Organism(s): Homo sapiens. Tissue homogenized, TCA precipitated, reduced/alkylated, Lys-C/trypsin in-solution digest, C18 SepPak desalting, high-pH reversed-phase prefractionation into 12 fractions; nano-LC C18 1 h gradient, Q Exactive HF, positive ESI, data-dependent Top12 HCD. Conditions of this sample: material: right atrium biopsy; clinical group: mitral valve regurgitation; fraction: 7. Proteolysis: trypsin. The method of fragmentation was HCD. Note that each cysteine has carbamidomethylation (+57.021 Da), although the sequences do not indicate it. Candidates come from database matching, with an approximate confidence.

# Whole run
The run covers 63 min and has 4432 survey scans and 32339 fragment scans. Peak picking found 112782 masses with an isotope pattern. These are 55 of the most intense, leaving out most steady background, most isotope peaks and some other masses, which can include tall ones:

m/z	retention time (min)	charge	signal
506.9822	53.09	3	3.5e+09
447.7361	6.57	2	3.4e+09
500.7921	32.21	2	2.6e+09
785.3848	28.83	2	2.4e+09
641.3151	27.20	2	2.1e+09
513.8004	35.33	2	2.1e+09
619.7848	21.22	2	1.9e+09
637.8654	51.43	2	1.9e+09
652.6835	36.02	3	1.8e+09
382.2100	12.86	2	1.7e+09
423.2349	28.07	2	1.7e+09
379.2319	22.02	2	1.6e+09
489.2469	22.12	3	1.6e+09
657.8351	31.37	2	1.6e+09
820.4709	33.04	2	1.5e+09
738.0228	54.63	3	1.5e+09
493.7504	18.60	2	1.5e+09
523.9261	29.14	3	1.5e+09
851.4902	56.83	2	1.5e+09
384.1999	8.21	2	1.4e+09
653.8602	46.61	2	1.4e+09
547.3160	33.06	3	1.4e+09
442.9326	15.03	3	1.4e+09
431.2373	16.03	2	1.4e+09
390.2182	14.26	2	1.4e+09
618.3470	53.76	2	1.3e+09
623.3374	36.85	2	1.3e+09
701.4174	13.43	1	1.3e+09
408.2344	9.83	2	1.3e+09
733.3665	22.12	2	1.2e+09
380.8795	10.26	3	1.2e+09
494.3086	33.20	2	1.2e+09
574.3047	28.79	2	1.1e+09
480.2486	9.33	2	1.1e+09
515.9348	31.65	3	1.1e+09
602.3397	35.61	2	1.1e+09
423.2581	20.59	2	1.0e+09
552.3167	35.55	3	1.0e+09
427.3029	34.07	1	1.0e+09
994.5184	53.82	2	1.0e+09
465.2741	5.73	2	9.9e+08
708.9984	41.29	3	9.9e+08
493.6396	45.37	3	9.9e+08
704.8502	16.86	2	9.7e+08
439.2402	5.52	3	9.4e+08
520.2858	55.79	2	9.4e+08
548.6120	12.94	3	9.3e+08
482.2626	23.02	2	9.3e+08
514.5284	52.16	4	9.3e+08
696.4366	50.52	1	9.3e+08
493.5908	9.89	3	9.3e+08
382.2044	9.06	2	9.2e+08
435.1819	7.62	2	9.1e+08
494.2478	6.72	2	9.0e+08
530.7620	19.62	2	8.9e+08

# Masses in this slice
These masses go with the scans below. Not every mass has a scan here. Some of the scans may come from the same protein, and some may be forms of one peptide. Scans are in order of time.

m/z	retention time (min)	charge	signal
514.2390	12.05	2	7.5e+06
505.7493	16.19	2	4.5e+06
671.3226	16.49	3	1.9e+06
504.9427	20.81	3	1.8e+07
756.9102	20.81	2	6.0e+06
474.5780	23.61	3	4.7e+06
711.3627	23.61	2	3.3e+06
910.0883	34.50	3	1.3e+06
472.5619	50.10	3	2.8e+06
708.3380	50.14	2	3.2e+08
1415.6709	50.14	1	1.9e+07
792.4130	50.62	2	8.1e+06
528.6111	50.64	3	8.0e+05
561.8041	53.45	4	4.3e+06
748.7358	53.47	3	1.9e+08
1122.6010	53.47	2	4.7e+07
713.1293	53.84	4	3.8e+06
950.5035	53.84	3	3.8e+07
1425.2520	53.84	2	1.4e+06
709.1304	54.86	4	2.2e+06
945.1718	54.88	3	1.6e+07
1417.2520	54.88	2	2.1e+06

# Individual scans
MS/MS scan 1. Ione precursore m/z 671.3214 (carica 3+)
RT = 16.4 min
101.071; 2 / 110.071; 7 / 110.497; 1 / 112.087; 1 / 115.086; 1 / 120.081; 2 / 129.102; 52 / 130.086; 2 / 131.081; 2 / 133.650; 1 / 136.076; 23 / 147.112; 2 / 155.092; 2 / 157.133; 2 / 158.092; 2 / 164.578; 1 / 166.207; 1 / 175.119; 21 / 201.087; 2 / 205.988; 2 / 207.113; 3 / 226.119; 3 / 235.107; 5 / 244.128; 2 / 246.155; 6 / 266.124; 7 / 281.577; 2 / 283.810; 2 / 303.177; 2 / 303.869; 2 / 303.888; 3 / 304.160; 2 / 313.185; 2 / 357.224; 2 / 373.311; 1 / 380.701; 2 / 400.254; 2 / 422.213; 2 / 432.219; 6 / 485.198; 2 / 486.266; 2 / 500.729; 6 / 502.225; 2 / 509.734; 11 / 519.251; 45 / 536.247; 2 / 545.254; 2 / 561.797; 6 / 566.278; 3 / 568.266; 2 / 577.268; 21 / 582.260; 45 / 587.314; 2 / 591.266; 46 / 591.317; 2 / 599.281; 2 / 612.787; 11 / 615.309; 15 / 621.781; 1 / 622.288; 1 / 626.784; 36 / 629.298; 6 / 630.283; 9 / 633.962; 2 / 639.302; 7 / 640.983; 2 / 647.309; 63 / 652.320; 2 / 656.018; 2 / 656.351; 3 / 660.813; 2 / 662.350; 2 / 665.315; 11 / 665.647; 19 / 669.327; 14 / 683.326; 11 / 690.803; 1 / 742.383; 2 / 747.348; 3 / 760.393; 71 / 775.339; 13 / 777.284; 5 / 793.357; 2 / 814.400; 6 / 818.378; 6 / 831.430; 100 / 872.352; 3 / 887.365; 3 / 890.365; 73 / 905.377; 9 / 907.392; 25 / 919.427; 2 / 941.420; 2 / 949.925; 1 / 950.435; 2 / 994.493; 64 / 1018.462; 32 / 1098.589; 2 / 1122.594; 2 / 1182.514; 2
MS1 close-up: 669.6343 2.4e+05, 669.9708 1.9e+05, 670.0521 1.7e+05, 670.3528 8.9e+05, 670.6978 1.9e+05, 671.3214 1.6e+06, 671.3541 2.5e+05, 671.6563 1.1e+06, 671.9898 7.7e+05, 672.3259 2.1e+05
Identified fragments: 175.12 [y1 +R], 304.16 [y2 +Q(deam)], 432.22 [y3 +Q], 519.25 [y4 +S], 647.31 [y5 +Q], 760.39 [y6 +L], 380.70 [y6^2+], 831.43 [y7 +A], 994.49 [y8 +Y], 1122.59 [y9 +K], 561.80 [y9^2+], 357.22 [b3 +ISR], 486.27 [b4 +E], 615.31 [b5 +E], 775.34 [b6 +C], 890.37 [b7 +D], 1018.46 [b8 +K], 509.73 [b8^2+], 591.27 [b9^2+ +Y], 626.78 [b10^2+ +A], 683.33 [b11^2+ +L], 747.35 [b12^2+ +Q], 919.43 [b15^2+ +SQQ(deam)], 158.09 [y1-17], 502.23 [y4-17], 629.30 [y5-18], 630.28 [y5-17], 742.38 [y6-18], 814.40 [y7-17], 941.42 [y15-17^2+], 872.35 [b7-18], 500.73 [b8-18^2+], 582.26 [b9-18^2+], 587.31 [a5], 665.32 [precursor-18^3+], 665.65 [precursor-17^3+], 207.11 [int. YA-28], 235.11 [int. YA], 244.13 [int. DK], 313.19 [int. ALQ], 101.07 [immonium Q], 112.09 [immonium R-17], 136.08 [immonium Y]
Top hit: ISREECDKYALQSQQ(deam)R
Est. probability: 60%
Other possibilities: ISREECDKYALQSQ(deam)QR, probability 35%
The fragments leave the site open.

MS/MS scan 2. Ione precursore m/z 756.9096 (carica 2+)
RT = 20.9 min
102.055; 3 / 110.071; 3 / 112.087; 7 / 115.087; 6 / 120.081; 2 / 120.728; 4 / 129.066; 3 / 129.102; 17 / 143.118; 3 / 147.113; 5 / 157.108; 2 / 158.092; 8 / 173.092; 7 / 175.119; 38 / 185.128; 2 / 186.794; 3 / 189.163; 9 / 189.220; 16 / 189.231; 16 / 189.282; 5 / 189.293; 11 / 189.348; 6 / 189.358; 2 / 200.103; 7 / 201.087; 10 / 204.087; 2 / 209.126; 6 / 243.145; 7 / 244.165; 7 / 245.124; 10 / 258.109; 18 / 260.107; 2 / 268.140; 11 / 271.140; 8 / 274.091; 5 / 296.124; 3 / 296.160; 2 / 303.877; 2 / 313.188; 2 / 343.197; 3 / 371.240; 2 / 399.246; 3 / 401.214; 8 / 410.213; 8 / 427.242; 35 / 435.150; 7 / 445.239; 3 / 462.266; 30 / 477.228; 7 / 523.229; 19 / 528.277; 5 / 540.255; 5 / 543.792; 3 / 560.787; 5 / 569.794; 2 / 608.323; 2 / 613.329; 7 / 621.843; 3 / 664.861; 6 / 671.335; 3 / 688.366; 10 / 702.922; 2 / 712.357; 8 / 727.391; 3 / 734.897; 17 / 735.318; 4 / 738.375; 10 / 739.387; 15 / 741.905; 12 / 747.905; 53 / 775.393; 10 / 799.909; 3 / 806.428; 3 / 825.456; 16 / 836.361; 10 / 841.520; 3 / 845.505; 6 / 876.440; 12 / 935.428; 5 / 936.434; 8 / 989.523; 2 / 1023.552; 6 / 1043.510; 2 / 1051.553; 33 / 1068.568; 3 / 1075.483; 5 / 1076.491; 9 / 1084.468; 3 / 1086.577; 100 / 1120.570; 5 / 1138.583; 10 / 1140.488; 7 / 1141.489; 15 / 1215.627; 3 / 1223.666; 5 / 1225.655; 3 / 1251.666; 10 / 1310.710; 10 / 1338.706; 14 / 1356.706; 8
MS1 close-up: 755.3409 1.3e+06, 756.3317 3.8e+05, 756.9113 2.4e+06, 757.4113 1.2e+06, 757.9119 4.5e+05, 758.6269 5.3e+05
Identified fragments: 175.12 [y1 +R], 462.27 [y4 +SLS], 688.37 [y6 +PE], 775.39 [y7 +S], 876.44 [y8 +T], 989.52 [y9 +L], 1086.58 [y10 +P], 543.79 [y10^2+], 621.84 [y11^2+ +R], 200.10 [b3 +AAG], 271.14 [b4 +A], 427.24 [b5 +R], 825.46 [b9], 1051.55 [b11 +PE], 1138.58 [b12 +S], 569.79 [b12^2+], 1251.67 [b13 +L], 1338.71 [b14 +S], 157.11 [y1-18], 158.09 [y1-17], 245.12 [y2-17], 445.24 [y4-17], 671.34 [y6-17], 1068.57 [y10-18], 1225.66 [y11-17], 613.33 [y11-17^2+], 410.21 [b5-17], 1120.57 [b12-18], 560.79 [b12-18^2+], 115.09 [a2], 243.15 [a4], 399.25 [a5], 1023.55 [a11], 1223.67 [a13], 1310.71 [a14], 747.91 [precursor-18^2+], 129.07 [int. AG], 102.06 [immonium E], 112.09 [immonium R-17]
Top hit: AAGARPLTSPESLSR
Est. probability: 99%

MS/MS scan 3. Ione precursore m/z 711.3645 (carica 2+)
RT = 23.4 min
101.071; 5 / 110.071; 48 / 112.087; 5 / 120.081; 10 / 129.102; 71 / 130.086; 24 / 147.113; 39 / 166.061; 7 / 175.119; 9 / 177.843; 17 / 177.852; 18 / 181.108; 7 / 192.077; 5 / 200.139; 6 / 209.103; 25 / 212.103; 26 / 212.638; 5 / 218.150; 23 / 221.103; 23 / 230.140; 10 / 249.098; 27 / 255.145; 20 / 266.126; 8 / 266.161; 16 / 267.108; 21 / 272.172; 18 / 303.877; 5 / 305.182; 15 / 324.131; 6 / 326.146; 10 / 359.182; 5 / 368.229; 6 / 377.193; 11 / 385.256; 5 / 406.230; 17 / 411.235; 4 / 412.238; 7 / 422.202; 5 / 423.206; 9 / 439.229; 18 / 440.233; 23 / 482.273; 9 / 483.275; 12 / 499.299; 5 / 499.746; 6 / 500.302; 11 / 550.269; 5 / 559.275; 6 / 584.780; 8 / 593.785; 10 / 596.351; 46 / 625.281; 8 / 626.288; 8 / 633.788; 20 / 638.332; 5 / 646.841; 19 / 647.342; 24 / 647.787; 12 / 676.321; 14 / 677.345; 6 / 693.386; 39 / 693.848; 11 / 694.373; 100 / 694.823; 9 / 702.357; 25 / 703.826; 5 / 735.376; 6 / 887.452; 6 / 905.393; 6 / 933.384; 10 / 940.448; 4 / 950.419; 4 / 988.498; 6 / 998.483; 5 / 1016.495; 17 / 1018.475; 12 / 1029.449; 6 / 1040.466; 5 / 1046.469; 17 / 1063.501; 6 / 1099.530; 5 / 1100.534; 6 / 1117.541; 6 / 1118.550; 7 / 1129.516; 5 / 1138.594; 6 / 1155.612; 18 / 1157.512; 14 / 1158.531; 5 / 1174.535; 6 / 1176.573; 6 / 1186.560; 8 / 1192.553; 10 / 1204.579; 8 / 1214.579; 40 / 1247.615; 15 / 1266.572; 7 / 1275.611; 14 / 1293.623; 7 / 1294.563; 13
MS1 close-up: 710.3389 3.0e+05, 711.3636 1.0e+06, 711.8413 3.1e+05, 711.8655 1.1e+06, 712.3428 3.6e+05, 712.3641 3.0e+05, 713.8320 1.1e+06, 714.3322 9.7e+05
Identified fragments: 147.11 [y1 +K], 218.15 [y2 +A], 305.18 [y3 +S], 406.23 [y4 +T], 1155.61 [y10], 646.84 [y11^2+ +H], 267.11 [b2 +EH], 324.13 [b3 +G], 887.45 [b7], 1016.50 [b8 +E], 1117.54 [b9 +T], 559.28 [b9^2+], 1204.58 [b10 +S], 1275.61 [b11 +A], 129.10 [y1-18], 130.09 [y1-17], 200.14 [y2-18], 1138.59 [y10-17], 638.33 [y11-17^2+], 249.10 [b2-18], 998.48 [b8-18], 499.75 [b8-18^2+], 1099.53 [b9-18], 550.27 [b9-18^2+], 1186.56 [b10-18], 593.79 [b10-18^2+], 988.50 [a8], 1176.57 [a10], 1247.62 [a11], 702.36 [precursor-18^2+], 110.07 [immonium H], 112.09 [immonium R-17], 120.08 [immonium F], 647.34 [y11^2+ isotope], 1100.53 [b9-18 isotope], 1118.55 [b9 isotope]
Top hit: EHGIRFFETSAK
Est. probability: 99%

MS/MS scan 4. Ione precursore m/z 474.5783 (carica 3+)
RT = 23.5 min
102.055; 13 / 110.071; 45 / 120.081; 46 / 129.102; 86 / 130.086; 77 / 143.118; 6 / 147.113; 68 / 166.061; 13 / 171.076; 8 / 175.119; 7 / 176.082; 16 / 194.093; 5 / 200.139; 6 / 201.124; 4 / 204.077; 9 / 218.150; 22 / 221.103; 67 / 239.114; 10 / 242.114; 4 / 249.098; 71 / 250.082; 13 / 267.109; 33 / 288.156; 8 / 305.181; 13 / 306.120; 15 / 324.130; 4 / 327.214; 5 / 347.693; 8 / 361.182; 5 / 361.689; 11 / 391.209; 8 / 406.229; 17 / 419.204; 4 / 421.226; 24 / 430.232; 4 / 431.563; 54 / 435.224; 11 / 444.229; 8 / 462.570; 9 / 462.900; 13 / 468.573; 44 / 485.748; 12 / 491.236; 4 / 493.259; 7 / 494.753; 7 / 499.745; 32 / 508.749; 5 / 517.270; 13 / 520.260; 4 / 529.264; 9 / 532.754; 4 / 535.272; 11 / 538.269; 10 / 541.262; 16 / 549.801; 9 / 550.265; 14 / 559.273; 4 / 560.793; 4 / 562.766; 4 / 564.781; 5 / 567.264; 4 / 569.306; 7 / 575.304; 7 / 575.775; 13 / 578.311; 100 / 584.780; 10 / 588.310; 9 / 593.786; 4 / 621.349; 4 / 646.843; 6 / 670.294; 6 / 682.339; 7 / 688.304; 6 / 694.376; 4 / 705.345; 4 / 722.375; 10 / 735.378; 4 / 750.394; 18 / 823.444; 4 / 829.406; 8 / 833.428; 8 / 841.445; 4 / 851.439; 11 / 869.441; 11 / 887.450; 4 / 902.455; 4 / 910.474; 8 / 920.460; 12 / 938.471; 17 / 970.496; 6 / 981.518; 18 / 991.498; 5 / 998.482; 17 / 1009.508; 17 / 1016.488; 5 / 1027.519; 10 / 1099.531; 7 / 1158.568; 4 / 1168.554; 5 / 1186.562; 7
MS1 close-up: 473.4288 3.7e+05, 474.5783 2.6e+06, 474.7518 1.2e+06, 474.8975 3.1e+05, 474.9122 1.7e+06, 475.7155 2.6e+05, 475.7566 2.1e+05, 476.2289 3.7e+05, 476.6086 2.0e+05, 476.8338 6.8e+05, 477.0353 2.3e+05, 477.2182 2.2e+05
Same neutral mass as scan 3, at another charge and at about the same time. The peaks in common include scan 3's b7, b8, b9^2+, y1, y2, y3, y4 and y11^2+.
Identified fragments: 147.11 [y1 +K], 218.15 [y2 +A], 305.18 [y3 +S], 406.23 [y4 +T], 535.27 [y5 +E], 682.34 [y6 +F], 829.41 [y7 +F], 493.26 [y8^2+ +R], 549.80 [y9^2+ +I], 578.31 [y10^2+ +G], 646.84 [y11^2+ +H], 431.56 [y11^3+], 267.11 [b2 +EH], 324.13 [b3 +G], 887.45 [b7], 444.23 [b7^2+], 1016.49 [b8 +E], 508.75 [b8^2+], 559.27 [b9^2+ +T], 129.10 [y1-18], 130.09 [y1-17], 200.14 [y2-18], 201.12 [y2-17], 288.16 [y3-17], 569.31 [y10-18^2+], 249.10 [b2-18], 306.12 [b3-18], 419.20 [b4-18], 575.30 [b5-18], 722.38 [b6-18], 361.69 [b6-18^2+], 869.44 [b7-18], 435.22 [b7-18^2+], 998.48 [b8-18], 499.75 [b8-18^2+], 1099.53 [b9-18], 550.27 [b9-18^2+], 1186.56 [b10-18], 593.79 [b10-18^2+], 102.06 [a1], 239.11 [a2], 468.57 [precursor-18^3+], 327.21 [int. GIR], 110.07 [immonium H], 120.08 [immonium F]
Top hit: EHGIRFFETSAK
Est. probability: 99%

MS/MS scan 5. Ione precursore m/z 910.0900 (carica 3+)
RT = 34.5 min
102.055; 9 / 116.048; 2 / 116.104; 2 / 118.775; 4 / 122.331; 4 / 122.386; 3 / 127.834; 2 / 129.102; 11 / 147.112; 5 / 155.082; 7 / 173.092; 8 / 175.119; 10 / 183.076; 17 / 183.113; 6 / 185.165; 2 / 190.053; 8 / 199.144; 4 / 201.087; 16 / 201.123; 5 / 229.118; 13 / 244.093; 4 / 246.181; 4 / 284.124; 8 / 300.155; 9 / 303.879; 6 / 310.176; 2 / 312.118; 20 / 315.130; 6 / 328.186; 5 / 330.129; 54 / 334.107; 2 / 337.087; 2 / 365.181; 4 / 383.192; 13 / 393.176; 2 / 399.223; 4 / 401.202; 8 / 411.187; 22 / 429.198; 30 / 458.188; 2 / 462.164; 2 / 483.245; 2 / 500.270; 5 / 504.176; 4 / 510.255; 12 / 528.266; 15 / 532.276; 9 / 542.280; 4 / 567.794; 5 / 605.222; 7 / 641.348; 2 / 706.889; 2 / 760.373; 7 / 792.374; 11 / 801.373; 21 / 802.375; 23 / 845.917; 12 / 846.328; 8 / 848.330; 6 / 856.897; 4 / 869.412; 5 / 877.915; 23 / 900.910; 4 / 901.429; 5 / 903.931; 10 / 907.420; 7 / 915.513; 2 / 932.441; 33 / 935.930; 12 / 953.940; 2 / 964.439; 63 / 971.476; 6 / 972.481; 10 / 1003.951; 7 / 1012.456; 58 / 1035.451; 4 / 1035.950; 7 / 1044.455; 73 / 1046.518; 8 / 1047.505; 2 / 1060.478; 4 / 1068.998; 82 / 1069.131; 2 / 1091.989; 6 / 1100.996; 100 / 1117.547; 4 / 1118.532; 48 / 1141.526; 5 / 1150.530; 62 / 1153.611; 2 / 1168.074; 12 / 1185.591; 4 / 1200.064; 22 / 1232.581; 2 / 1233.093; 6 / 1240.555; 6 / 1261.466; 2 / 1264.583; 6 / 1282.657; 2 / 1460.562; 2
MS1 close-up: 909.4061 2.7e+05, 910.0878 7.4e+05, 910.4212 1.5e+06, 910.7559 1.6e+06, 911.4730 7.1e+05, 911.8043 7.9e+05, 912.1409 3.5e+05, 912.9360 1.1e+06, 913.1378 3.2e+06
Identified fragments: 175.12 [y1 +R], 532.28 [y8^2+], 567.79 [y9^2+ +A], 792.37 [y13^2+], 856.90 [y14^2+ +E], 907.42 [y15^2+ +T], 935.93 [y16^2+ +G], 964.44 [y17^2+ +G], 1044.46 [y18^2+ +C], 1101.00 [y19^2+ +L], 1150.53 [y20^2+ +V], 1200.06 [y21^2+ +V], 1264.58 [y22^2+ +E], 201.09 [b2 +EA], 330.13 [b3 +E], 429.20 [b4 +V], 528.27 [b5 +V], 641.35 [b6 +L], 801.37 [b7 +C], 1046.52 [y8-17], 1117.55 [y9-17], 760.37 [y13-64^2+], 903.93 [y16-64^2+], 932.44 [y17-64^2+], 1012.46 [y18-64^2+], 1035.45 [y18-18^2+], 1035.95 [y18-17^2+], 1069.00 [y19-64^2+], 1091.99 [y19-18^2+], 1118.53 [y20-64^2+], 1141.53 [y20-18^2+], 1168.07 [y21-64^2+], 1232.58 [y22-64^2+], 183.08 [b2-18], 312.12 [b3-18], 411.19 [b4-18], 510.26 [b5-18], 102.06 [a1], 173.09 [a2], 401.20 [a4], 500.27 [a5], 199.14 [int. VV], 201.12 [int. EV-28], 229.12 [int. EV], 300.16 [int. AEV], 310.18 [int. EVV-18], 328.19 [int. EVV], 399.22 [int. AEVV]
Top hit: EAEVVLCGGTESM(ox)SQAPYCVRNVR
Est. probability: 99%

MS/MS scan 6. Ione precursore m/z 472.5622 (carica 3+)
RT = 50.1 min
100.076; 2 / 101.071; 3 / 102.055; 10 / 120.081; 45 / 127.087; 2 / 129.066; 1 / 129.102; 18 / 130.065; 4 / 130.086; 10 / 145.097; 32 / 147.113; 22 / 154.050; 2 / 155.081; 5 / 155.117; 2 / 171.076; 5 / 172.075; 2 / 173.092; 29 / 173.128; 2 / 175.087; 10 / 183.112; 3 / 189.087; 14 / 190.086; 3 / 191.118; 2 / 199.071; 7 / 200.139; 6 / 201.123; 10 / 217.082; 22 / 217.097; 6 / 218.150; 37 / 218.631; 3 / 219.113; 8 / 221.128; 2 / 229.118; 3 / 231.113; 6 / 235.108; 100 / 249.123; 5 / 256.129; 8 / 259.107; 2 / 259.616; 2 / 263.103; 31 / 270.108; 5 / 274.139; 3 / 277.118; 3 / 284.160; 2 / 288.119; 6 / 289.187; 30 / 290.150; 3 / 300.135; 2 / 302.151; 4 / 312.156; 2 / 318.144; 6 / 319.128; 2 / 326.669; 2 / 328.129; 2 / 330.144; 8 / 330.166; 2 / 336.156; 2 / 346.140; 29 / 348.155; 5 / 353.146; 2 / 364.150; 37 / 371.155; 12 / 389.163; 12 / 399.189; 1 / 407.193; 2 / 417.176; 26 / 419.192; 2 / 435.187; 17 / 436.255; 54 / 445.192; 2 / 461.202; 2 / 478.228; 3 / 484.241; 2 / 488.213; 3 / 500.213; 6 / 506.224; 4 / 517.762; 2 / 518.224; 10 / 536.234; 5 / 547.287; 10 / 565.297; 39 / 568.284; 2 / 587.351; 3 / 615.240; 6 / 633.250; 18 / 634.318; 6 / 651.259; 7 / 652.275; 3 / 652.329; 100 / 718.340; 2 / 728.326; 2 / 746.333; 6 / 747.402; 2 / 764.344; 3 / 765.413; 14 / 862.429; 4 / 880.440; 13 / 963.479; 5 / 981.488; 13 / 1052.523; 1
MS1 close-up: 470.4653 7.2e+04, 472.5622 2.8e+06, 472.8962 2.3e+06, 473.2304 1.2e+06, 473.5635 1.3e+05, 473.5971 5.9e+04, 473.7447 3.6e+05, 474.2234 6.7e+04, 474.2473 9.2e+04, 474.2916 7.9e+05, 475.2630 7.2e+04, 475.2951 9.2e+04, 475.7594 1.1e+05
Identified fragments: 147.11 [y1 +K], 218.15 [y2 +A], 289.19 [y3 +A], 145.10 [y3^2+], 436.26 [y4 +F], 218.63 [y4^2+], 565.30 [y5 +E], 652.33 [y6 +S], 326.67 [y6^2+], 765.41 [y7 +L], 880.44 [y8 +D], 981.49 [y9 +T], 1052.52 [y10 +A], 263.10 [b2 +DF], 364.15 [b3 +T], 435.19 [b4 +A], 536.23 [b5 +T], 651.26 [b6 +D], 764.34 [b7 +L], 129.10 [y1-18], 130.09 [y1-17], 200.14 [y2-18], 201.12 [y2-17], 547.29 [y5-18], 634.32 [y6-18], 747.40 [y7-18], 862.43 [y8-18], 963.48 [y9-18], 517.76 [y10-18^2+], 568.28 [y11-18^2+], 346.14 [b3-18], 417.18 [b4-18], 518.22 [b5-18], 633.25 [b6-18], 746.33 [b7-18], 235.11 [a2], 336.16 [a3], 407.19 [a4], 155.08 [int. TA-18], 173.09 [int. TA], 189.09 [int. TD-28], 191.12 [int. FA-28], 199.07 [int. TD-18], 217.08 [int. TD], 219.11 [int. FA], 221.13 [int. FT-28], 229.12 [int. DL], 231.11 [int. FT-18], 249.12 [int. FT], 256.13 [int. TAT-18], 259.11 [int. EF-18], 270.11 [int. ATD-18], 274.14 [int. TAT], 277.12 [int. EF], 288.12 [int. ATD], 290.15 [int. FAA], 312.16 [int. TDL-18], 330.14 [int. EFA-18], 330.17 [int. TDL], 348.16 [int. EFA], 389.16 [int. TATD], 419.19 [int. EFAA], 445.19 [int. DLSE], 102.06 [immonium E], 120.08 [immonium F]
Top hit: DFTATDLSEFAAK
Est. probability: 99%

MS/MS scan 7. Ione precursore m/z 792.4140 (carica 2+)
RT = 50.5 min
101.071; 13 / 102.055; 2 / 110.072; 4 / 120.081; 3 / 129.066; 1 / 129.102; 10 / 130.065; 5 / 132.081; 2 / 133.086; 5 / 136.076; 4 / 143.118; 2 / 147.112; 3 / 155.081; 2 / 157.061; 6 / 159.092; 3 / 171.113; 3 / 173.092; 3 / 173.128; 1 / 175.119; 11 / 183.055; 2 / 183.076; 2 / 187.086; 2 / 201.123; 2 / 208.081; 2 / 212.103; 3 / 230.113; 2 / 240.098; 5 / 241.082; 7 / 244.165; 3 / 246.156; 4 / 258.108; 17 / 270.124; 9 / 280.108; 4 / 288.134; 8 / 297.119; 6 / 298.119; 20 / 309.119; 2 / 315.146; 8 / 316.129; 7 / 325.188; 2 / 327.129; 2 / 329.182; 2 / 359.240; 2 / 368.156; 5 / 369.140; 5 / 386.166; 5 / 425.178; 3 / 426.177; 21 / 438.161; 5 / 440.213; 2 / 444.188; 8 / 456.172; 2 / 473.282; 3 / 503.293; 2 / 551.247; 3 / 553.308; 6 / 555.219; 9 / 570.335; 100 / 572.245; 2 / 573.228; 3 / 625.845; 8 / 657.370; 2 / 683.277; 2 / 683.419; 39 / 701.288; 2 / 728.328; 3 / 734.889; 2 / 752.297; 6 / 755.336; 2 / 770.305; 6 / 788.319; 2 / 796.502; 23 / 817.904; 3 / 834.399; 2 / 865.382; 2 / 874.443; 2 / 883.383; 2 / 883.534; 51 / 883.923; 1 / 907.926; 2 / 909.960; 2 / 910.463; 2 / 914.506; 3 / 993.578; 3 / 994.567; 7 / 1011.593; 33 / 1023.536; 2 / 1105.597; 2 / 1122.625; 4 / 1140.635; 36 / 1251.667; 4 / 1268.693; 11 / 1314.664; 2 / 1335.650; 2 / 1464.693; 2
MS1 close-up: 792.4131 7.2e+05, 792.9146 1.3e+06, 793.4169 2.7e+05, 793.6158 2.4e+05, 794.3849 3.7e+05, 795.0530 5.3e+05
Identified fragments: 175.12 [y1 +R], 246.16 [y2 +A], 359.24 [y3 +L], 473.28 [y4 +N], 570.34 [y5 +P], 683.42 [y6 +I], 796.50 [y7 +I], 883.53 [y8 +S], 1011.59 [y9 +Q], 1140.64 [y10 +E], 1268.69 [y11 +Q], 316.13 [b2 +EW], 444.19 [b3 +Q], 573.23 [b4 +E], 701.29 [b5 +Q], 788.32 [b6 +S], 553.31 [y5-17], 993.58 [y9-18], 994.57 [y9-17], 1122.63 [y10-18], 1251.67 [y11-17], 625.85 [y11-18^2+], 298.12 [b2-18], 426.18 [b3-18], 555.22 [b4-18], 683.28 [b5-18], 770.31 [b6-18], 102.06 [a1], 288.13 [a2], 173.13 [int. SI-28], 201.12 [int. SI], 212.10 [int. PN], 230.11 [int. QE-28], 240.10 [int. QE-18], 258.11 [int. QE], 315.15 [int. WQ], 325.19 [int. IPN], 329.18 [int. QSI], 368.16 [int. QEQ-18], 386.17 [int. QEQ], 572.25 [int. WQEQ], 101.07 [immonium Q], 159.09 [immonium W]
Top hit: EWQEQSIIPNLAR
Est. probability: 99%

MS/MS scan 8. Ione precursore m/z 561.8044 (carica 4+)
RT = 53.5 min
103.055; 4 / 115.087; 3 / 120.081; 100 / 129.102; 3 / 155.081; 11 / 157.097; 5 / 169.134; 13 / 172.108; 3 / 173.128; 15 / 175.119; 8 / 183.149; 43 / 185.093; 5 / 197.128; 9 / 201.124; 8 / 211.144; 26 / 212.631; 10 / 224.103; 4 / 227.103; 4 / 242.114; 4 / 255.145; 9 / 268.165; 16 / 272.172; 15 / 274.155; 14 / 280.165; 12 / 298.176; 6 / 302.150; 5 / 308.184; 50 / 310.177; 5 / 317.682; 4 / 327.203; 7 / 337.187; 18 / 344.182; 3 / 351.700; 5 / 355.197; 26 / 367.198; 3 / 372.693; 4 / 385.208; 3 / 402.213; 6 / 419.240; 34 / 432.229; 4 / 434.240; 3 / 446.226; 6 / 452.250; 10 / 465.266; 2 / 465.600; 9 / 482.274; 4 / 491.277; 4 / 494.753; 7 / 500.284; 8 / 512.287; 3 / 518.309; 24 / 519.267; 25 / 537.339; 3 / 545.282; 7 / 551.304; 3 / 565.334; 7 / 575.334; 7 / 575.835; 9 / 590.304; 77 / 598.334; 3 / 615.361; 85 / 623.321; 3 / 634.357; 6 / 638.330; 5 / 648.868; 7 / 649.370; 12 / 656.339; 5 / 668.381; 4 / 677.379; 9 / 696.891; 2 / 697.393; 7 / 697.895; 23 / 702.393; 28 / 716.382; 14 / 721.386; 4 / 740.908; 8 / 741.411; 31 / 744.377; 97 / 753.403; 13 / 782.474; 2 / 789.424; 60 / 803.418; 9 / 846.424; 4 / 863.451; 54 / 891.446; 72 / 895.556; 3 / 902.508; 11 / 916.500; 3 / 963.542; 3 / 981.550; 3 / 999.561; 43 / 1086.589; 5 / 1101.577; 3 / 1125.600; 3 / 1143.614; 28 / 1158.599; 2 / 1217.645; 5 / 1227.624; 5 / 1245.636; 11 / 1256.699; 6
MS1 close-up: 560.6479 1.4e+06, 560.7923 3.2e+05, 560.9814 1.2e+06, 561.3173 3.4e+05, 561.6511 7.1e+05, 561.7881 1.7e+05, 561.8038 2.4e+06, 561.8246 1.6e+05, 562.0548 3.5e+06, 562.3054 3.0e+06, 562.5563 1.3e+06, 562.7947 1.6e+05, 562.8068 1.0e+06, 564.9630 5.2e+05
Identified fragments: 175.12 [y1 +R], 272.17 [y2 +P], 419.24 [y3 +F], 518.31 [y4 +V], 615.36 [y5 +P], 308.18 [y5^2+], 702.39 [y6 +S], 351.70 [y6^2+], 789.42 [y7 +S], 902.51 [y8 +L], 999.56 [y9 +P], 500.28 [y9^2+], 1086.59 [y10 +S], 1143.61 [y11 +G], 1256.70 [y12 +L], 677.38 [y13^2+ +P], 519.27 [b5], 590.30 [b6 +A], 344.18 [b7^2+ +P], 744.38 [b8 +G], 372.69 [b8^2+], 891.45 [b9 +F], 446.23 [b9^2+], 494.75 [b10^2+ +P], 1101.58 [b11 +L], 1158.60 [b12 +G], 1245.64 [b13 +S], 623.32 [b13^2+], 255.15 [y2-17], 402.21 [y3-17], 598.33 [y5-17], 981.55 [y9-18], 491.28 [y9-18^2+], 1125.60 [y11-18], 1227.62 [b13-18], 716.38 [a8], 863.45 [a9], 1217.65 [a13], 155.08 [int. PG], 157.10 [int. SP-28], 169.13 [int. PV-28], 173.13 [int. LS-28], 183.15 [int. PL-28], 185.09 [int. SP], 197.13 [int. PV], 201.12 [int. LS], 211.14 [int. PL], 224.10 [int. GSP-18], 242.11 [int. GSP], 268.17 [int. PLG], 280.17 [int. SPL-18], 298.18 [int. SPL], 302.15 [int. PGF], 355.20 [int. PLGS], 385.21 [int. SPLS], 452.25 [int. PLGSP], 512.29 [int. PGFPL], 565.33 [int. PLGSPL], 120.08 [immonium F]
Top hit: RTFGGAPGFPLGSPLSSPVFPR
Est. probability: 99%

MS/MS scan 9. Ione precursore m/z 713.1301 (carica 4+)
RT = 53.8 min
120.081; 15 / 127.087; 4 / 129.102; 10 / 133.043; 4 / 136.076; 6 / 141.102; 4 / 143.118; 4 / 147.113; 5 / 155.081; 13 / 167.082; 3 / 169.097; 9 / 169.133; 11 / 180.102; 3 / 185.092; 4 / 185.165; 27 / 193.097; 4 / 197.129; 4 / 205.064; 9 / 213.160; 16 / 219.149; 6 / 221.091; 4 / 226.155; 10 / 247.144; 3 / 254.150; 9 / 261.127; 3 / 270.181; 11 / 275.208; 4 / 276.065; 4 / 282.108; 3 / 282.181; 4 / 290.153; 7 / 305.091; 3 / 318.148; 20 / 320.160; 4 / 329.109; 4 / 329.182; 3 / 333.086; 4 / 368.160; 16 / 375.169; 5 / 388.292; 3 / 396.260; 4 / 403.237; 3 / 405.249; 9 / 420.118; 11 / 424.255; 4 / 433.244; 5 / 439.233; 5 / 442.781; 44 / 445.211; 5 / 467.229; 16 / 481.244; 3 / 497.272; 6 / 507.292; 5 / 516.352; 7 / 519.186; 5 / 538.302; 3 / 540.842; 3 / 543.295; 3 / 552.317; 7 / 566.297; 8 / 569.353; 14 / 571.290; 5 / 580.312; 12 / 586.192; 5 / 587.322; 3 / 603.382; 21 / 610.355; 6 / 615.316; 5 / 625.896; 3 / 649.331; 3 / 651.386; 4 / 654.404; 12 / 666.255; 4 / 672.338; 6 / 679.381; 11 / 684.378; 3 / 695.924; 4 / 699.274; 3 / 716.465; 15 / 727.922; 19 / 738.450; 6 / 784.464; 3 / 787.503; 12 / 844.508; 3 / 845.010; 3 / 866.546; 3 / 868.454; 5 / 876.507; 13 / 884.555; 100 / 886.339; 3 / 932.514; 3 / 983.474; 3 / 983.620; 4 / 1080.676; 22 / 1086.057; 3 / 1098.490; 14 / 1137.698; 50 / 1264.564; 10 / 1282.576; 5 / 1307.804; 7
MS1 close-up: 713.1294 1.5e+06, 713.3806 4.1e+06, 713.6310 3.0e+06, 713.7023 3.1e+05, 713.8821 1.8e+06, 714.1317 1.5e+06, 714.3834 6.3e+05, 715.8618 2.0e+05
Identified fragments: 147.11 [y1 +K], 275.21 [y2 +K], 388.29 [y3 +L], 516.35 [y5 +GA], 603.38 [y6 +S], 716.47 [y7 +I], 787.50 [y8 +A], 884.56 [y9 +P], 442.78 [y9^2+], 983.62 [y10 +V], 1080.68 [y11 +P], 540.84 [y11^2+], 1137.70 [y12 +G], 569.35 [y12^2+], 625.90 [y13^2+ +I], 1307.80 [y14 +G], 654.40 [y14^2+], 727.92 [y15^2+ +M(ox)], 784.46 [y16^2+ +I], 552.32 [y17^3+ +S], 876.51 [y18^2+ +P], 1086.06 [y22^2+], 213.16 [b2 +IV], 270.18 [b3 +G], 433.24 [b4 +Y], 580.31 [b5 +F], 679.38 [b6 +V], 1098.49 [b10], 1282.58 [b12 +PS], 129.10 [y1-18], 866.55 [y9-18], 695.92 [y15-64^2+], 844.51 [y18-64^2+], 1264.56 [b12-18], 185.17 [a2], 405.25 [a4], 651.39 [a6], 127.09 [int. GP-28], 141.10 [int. PA-28], 155.08 [int. GP], 167.08 [int. PS-18], 169.10 [int. PA], 169.13 [int. PV-28], 185.09 [int. PS], 193.10 [int. GY-28], 197.13 [int. PV], 205.06 [int. M(ox)G], 219.15 [int. FV-28], 221.09 [int. GY], 247.14 [int. FV], 254.15 [int. GPV], 261.13 [int. IM(ox)], 276.07 [int. CD], 282.18 [int. PAI], 305.09 [int. SGC], 318.15 [int. IM(ox)G], 320.16 [int. VGY], 329.18 [int. AISG], 333.09 [int. GCD], 368.16 [int. GYF], 375.17 [int. M(ox)GIG], 420.12 [int. SGCD], 445.21 [int. PSIM(ox)], 467.23 [int. VGYF], 497.27 [int. PAISGA], 615.32 [int. PSIM(ox)GI], 120.08 [immonium F], 133.04 [immonium C(cam)], 136.08 [immonium Y], 845.01 [y18-64^2+ isotope]
Top hit: IVGYFVSGCDPSIM(ox)GIGPVPAISGALKK
Est. probability: 99%

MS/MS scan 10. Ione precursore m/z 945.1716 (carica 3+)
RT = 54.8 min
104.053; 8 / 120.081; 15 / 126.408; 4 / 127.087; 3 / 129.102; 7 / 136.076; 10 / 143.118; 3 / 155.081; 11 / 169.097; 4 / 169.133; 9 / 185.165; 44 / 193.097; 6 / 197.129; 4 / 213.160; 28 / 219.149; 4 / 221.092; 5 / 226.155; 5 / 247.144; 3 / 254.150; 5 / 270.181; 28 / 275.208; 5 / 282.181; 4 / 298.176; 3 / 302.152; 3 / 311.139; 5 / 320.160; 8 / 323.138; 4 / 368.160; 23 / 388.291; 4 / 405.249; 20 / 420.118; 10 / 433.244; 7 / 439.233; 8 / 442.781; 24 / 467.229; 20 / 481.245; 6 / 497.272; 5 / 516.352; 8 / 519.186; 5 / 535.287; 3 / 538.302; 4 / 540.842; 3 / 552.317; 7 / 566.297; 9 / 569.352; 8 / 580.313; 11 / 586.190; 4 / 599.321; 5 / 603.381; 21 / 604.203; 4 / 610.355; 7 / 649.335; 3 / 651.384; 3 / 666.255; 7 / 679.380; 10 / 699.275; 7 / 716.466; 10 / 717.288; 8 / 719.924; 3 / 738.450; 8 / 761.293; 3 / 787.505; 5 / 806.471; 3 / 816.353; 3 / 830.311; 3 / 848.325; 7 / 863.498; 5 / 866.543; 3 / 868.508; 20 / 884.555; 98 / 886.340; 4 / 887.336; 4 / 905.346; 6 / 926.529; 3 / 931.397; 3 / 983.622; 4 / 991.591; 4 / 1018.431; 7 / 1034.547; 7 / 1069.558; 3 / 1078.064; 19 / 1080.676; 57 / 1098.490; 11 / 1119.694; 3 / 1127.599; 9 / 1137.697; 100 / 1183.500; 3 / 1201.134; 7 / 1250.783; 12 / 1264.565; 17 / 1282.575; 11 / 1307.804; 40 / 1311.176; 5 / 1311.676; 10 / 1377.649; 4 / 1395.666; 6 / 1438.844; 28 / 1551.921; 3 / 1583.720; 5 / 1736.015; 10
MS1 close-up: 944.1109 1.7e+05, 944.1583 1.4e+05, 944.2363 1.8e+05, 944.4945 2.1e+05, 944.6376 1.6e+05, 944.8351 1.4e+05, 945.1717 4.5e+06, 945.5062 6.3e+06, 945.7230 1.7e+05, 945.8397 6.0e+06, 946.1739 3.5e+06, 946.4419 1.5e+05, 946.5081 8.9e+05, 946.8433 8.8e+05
Compared with scan 9, the neutral mass is about 16.00 Da lighter. Shared peaks include scan 9's y9, y9^2+, y10, y11, y11^2+, y12, y12^2+ and y14. Shifted by that mass, divided by the ion's charge: scan 9's y15^2+ to 719.92, y18^2+ to 868.51, y22^2+ to 1078.06.
Identified fragments: 275.21 [y2 +KK], 388.29 [y3 +L], 516.35 [y5 +GA], 603.38 [y6 +S], 716.47 [y7 +I], 787.51 [y8 +A], 884.56 [y9 +P], 442.78 [y9^2+], 983.62 [y10 +V], 1080.68 [y11 +P], 540.84 [y11^2+], 1137.70 [y12 +G], 569.35 [y12^2+], 1250.78 [y13 +I], 1307.80 [y14 +G], 1438.84 [y15 +M], 719.92 [y15^2+], 1551.92 [y16 +I], 1736.02 [y18 +PS], 868.51 [y18^2+], 1034.55 [y21^2+ +GCD], 1078.06 [y22^2+ +S], 1127.60 [y23^2+ +V], 1201.13 [y24^2+ +F], 1311.18 [y26^2+ +GY], 213.16 [b2 +IV], 270.18 [b3 +G], 433.24 [b4 +Y], 580.31 [b5 +F], 679.38 [b6 +V], 1098.49 [b10], 1282.58 [b12 +PS], 1395.67 [b13 +I], 1583.72 [b15 +MG], 129.10 [y1-18], 866.54 [y9-18], 1119.69 [y12-18], 1069.56 [y22-17^2+], 1264.57 [b12-18], 1377.65 [b13-18], 185.17 [a2], 405.25 [a4], 552.32 [a5], 651.38 [a6], 127.09 [int. GP-28], 155.08 [int. GP], 169.10 [int. PA], 169.13 [int. PV-28], 193.10 [int. GY-28], 197.13 [int. PV], 219.15 [int. FV-28], 221.09 [int. GY], 247.14 [int. FV], 254.15 [int. GPV], 282.18 [int. PAI], 298.18 [int. PSI], 302.15 [int. IMG], 311.14 [int. YF], 320.16 [int. VGY], 368.16 [int. GYF], 420.12 [int. SGCD], 467.23 [int. VGYF], 497.27 [int. PAISGA], 599.32 [int. PSIMGI], 104.05 [immonium M], 120.08 [immonium F], 136.08 [immonium Y], 1311.68 [y26^2+ isotope]
Top hit: IVGYFVSGCDPSIMGIGPVPAISGALKK
Est. probability: 99%

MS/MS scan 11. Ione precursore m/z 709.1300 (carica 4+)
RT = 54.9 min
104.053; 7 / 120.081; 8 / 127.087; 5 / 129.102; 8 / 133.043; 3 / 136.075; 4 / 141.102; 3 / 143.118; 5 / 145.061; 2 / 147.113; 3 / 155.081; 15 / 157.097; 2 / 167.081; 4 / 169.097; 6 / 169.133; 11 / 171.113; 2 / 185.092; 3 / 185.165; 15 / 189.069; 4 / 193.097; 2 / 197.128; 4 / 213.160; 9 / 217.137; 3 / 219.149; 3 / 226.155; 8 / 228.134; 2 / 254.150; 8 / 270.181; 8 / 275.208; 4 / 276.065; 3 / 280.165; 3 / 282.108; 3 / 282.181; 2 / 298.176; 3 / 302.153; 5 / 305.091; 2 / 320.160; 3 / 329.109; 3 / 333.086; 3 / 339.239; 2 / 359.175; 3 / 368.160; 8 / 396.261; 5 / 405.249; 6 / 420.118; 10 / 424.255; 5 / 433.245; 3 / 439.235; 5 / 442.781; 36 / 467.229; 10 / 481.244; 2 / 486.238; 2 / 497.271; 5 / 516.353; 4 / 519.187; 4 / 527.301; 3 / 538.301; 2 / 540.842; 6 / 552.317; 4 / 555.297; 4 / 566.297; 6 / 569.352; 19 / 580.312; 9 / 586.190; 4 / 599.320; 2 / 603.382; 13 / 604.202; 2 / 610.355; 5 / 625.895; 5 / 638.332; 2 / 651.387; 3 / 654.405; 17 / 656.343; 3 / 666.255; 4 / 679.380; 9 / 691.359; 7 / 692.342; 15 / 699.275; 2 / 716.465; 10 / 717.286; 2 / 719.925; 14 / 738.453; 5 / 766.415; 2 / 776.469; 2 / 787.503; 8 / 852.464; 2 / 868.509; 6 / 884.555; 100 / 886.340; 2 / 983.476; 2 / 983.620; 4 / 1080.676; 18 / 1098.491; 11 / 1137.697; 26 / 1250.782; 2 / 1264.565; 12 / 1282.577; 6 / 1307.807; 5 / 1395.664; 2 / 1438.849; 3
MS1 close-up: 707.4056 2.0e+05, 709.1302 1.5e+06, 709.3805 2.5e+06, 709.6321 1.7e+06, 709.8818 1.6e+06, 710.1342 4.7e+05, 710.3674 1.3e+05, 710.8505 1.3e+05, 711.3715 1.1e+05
The same neutral mass as scan 10, in a different charge state and at about the same time. The peaks in common include that scan's y11^2+, y12, y12^2+, y13, y14, y15, y15^2+ and y18^2+.
Identified fragments: 147.11 [y1 +K], 275.21 [y2 +K], 516.35 [y5 +GAL], 603.38 [y6 +S], 716.47 [y7 +I], 787.50 [y8 +A], 884.56 [y9 +P], 442.78 [y9^2+], 983.62 [y10 +V], 1080.68 [y11 +P], 540.84 [y11^2+], 1137.70 [y12 +G], 569.35 [y12^2+], 1250.78 [y13 +I], 625.90 [y13^2+], 1307.81 [y14 +G], 654.41 [y14^2+], 1438.85 [y15 +M], 719.93 [y15^2+], 776.47 [y16^2+ +I], 868.51 [y18^2+ +PS], 213.16 [b2 +IV], 270.18 [b3 +G], 433.25 [b4 +Y], 580.31 [b5 +F], 679.38 [b6 +V], 766.42 [b7 +S], 1098.49 [b10 +GCD], 1282.58 [b12 +PS], 1395.66 [b13 +I], 129.10 [y1-18], 1264.57 [b12-18], 185.17 [a2], 405.25 [a4], 552.32 [a5], 651.39 [a6], 127.09 [int. GP-28], 141.10 [int. PA-28], 143.12 [int. GI-28], 145.06 [int. SG], 155.08 [int. GP], 157.10 [int. VG], 167.08 [int. PS-18], 169.10 [int. PA], 169.13 [int. PV-28], 171.11 [int. GI], 185.09 [int. PS], 189.07 [int. MG], 197.13 [int. PV], 228.13 [int. GIG], 254.15 [int. GPV], 276.07 [int. CD], 280.17 [int. PSI-18], 282.18 [int. PAI], 298.18 [int. PSI], 302.15 [int. IMG], 305.09 [int. SGC], 320.16 [int. VGY], 333.09 [int. GCD], 359.18 [int. MGIG], 368.16 [int. GYF], 420.12 [int. SGCD], 467.23 [int. VGYF], 486.24 [int. PSIMG], 497.27 [int. PAISGA], 599.32 [int. PSIMGI], 104.05 [immonium M], 120.08 [immonium F], 133.04 [immonium C(cam)], 136.08 [immonium Y]
Top hit: IVGYFVSGCDPSIMGIGPVPAISGALKK
Est. probability: 99%

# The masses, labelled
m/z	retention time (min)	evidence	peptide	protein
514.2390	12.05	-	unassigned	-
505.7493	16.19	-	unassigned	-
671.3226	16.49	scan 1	ISREECDKYALQSQQ(deam)R (site uncertain)	ACAA2
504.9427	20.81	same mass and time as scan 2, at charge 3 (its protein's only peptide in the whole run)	AAGARPLTSPESLSR	BAG6 (rests on one peptide)
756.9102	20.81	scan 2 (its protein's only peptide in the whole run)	AAGARPLTSPESLSR	BAG6 (rests on one peptide)
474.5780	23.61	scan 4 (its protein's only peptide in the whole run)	EHGIRFFETSAK	RAB10 (or a close relative) (rests on one peptide)
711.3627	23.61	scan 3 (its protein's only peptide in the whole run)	EHGIRFFETSAK	RAB10 (or a close relative) (rests on one peptide)
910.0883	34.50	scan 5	EAEVVLCGGTESM(ox)SQAPYCVRNVR	ACAA2
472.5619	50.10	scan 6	DFTATDLSEFAAK	ACAA2
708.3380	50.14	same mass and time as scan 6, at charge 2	DFTATDLSEFAAK	ACAA2
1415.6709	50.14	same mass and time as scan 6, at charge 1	DFTATDLSEFAAK	ACAA2
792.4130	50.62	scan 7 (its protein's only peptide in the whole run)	EWQEQSIIPNLAR	NIPSNAP3B (rests on one peptide)
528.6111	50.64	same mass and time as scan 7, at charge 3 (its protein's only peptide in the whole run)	EWQEQSIIPNLAR	NIPSNAP3B (rests on one peptide)
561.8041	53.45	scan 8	RTFGGAPGFPLGSPLSSPVFPR	DES
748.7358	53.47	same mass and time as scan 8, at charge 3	RTFGGAPGFPLGSPLSSPVFPR	DES
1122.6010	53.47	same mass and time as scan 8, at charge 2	RTFGGAPGFPLGSPLSSPVFPR	DES
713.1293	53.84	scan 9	IVGYFVSGCDPSIM(ox)GIGPVPAISGALKK	ACAA2
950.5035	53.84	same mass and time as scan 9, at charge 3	IVGYFVSGCDPSIM(ox)GIGPVPAISGALKK	ACAA2
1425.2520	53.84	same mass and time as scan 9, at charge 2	IVGYFVSGCDPSIM(ox)GIGPVPAISGALKK	ACAA2
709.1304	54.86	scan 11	IVGYFVSGCDPSIMGIGPVPAISGALKK	ACAA2
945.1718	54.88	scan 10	IVGYFVSGCDPSIMGIGPVPAISGALKK	ACAA2
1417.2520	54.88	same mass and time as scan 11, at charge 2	IVGYFVSGCDPSIMGIGPVPAISGALKK	ACAA2

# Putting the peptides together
- Scans 1, 5, 6, 9, 10 and 11: 4 peptides of 3-ketoacyl-CoA thiolase, mitochondrial (ACAA2, P42765). These scans cover residues 26-38, 110-133, 174-189 and 279-306 of its 397 residues.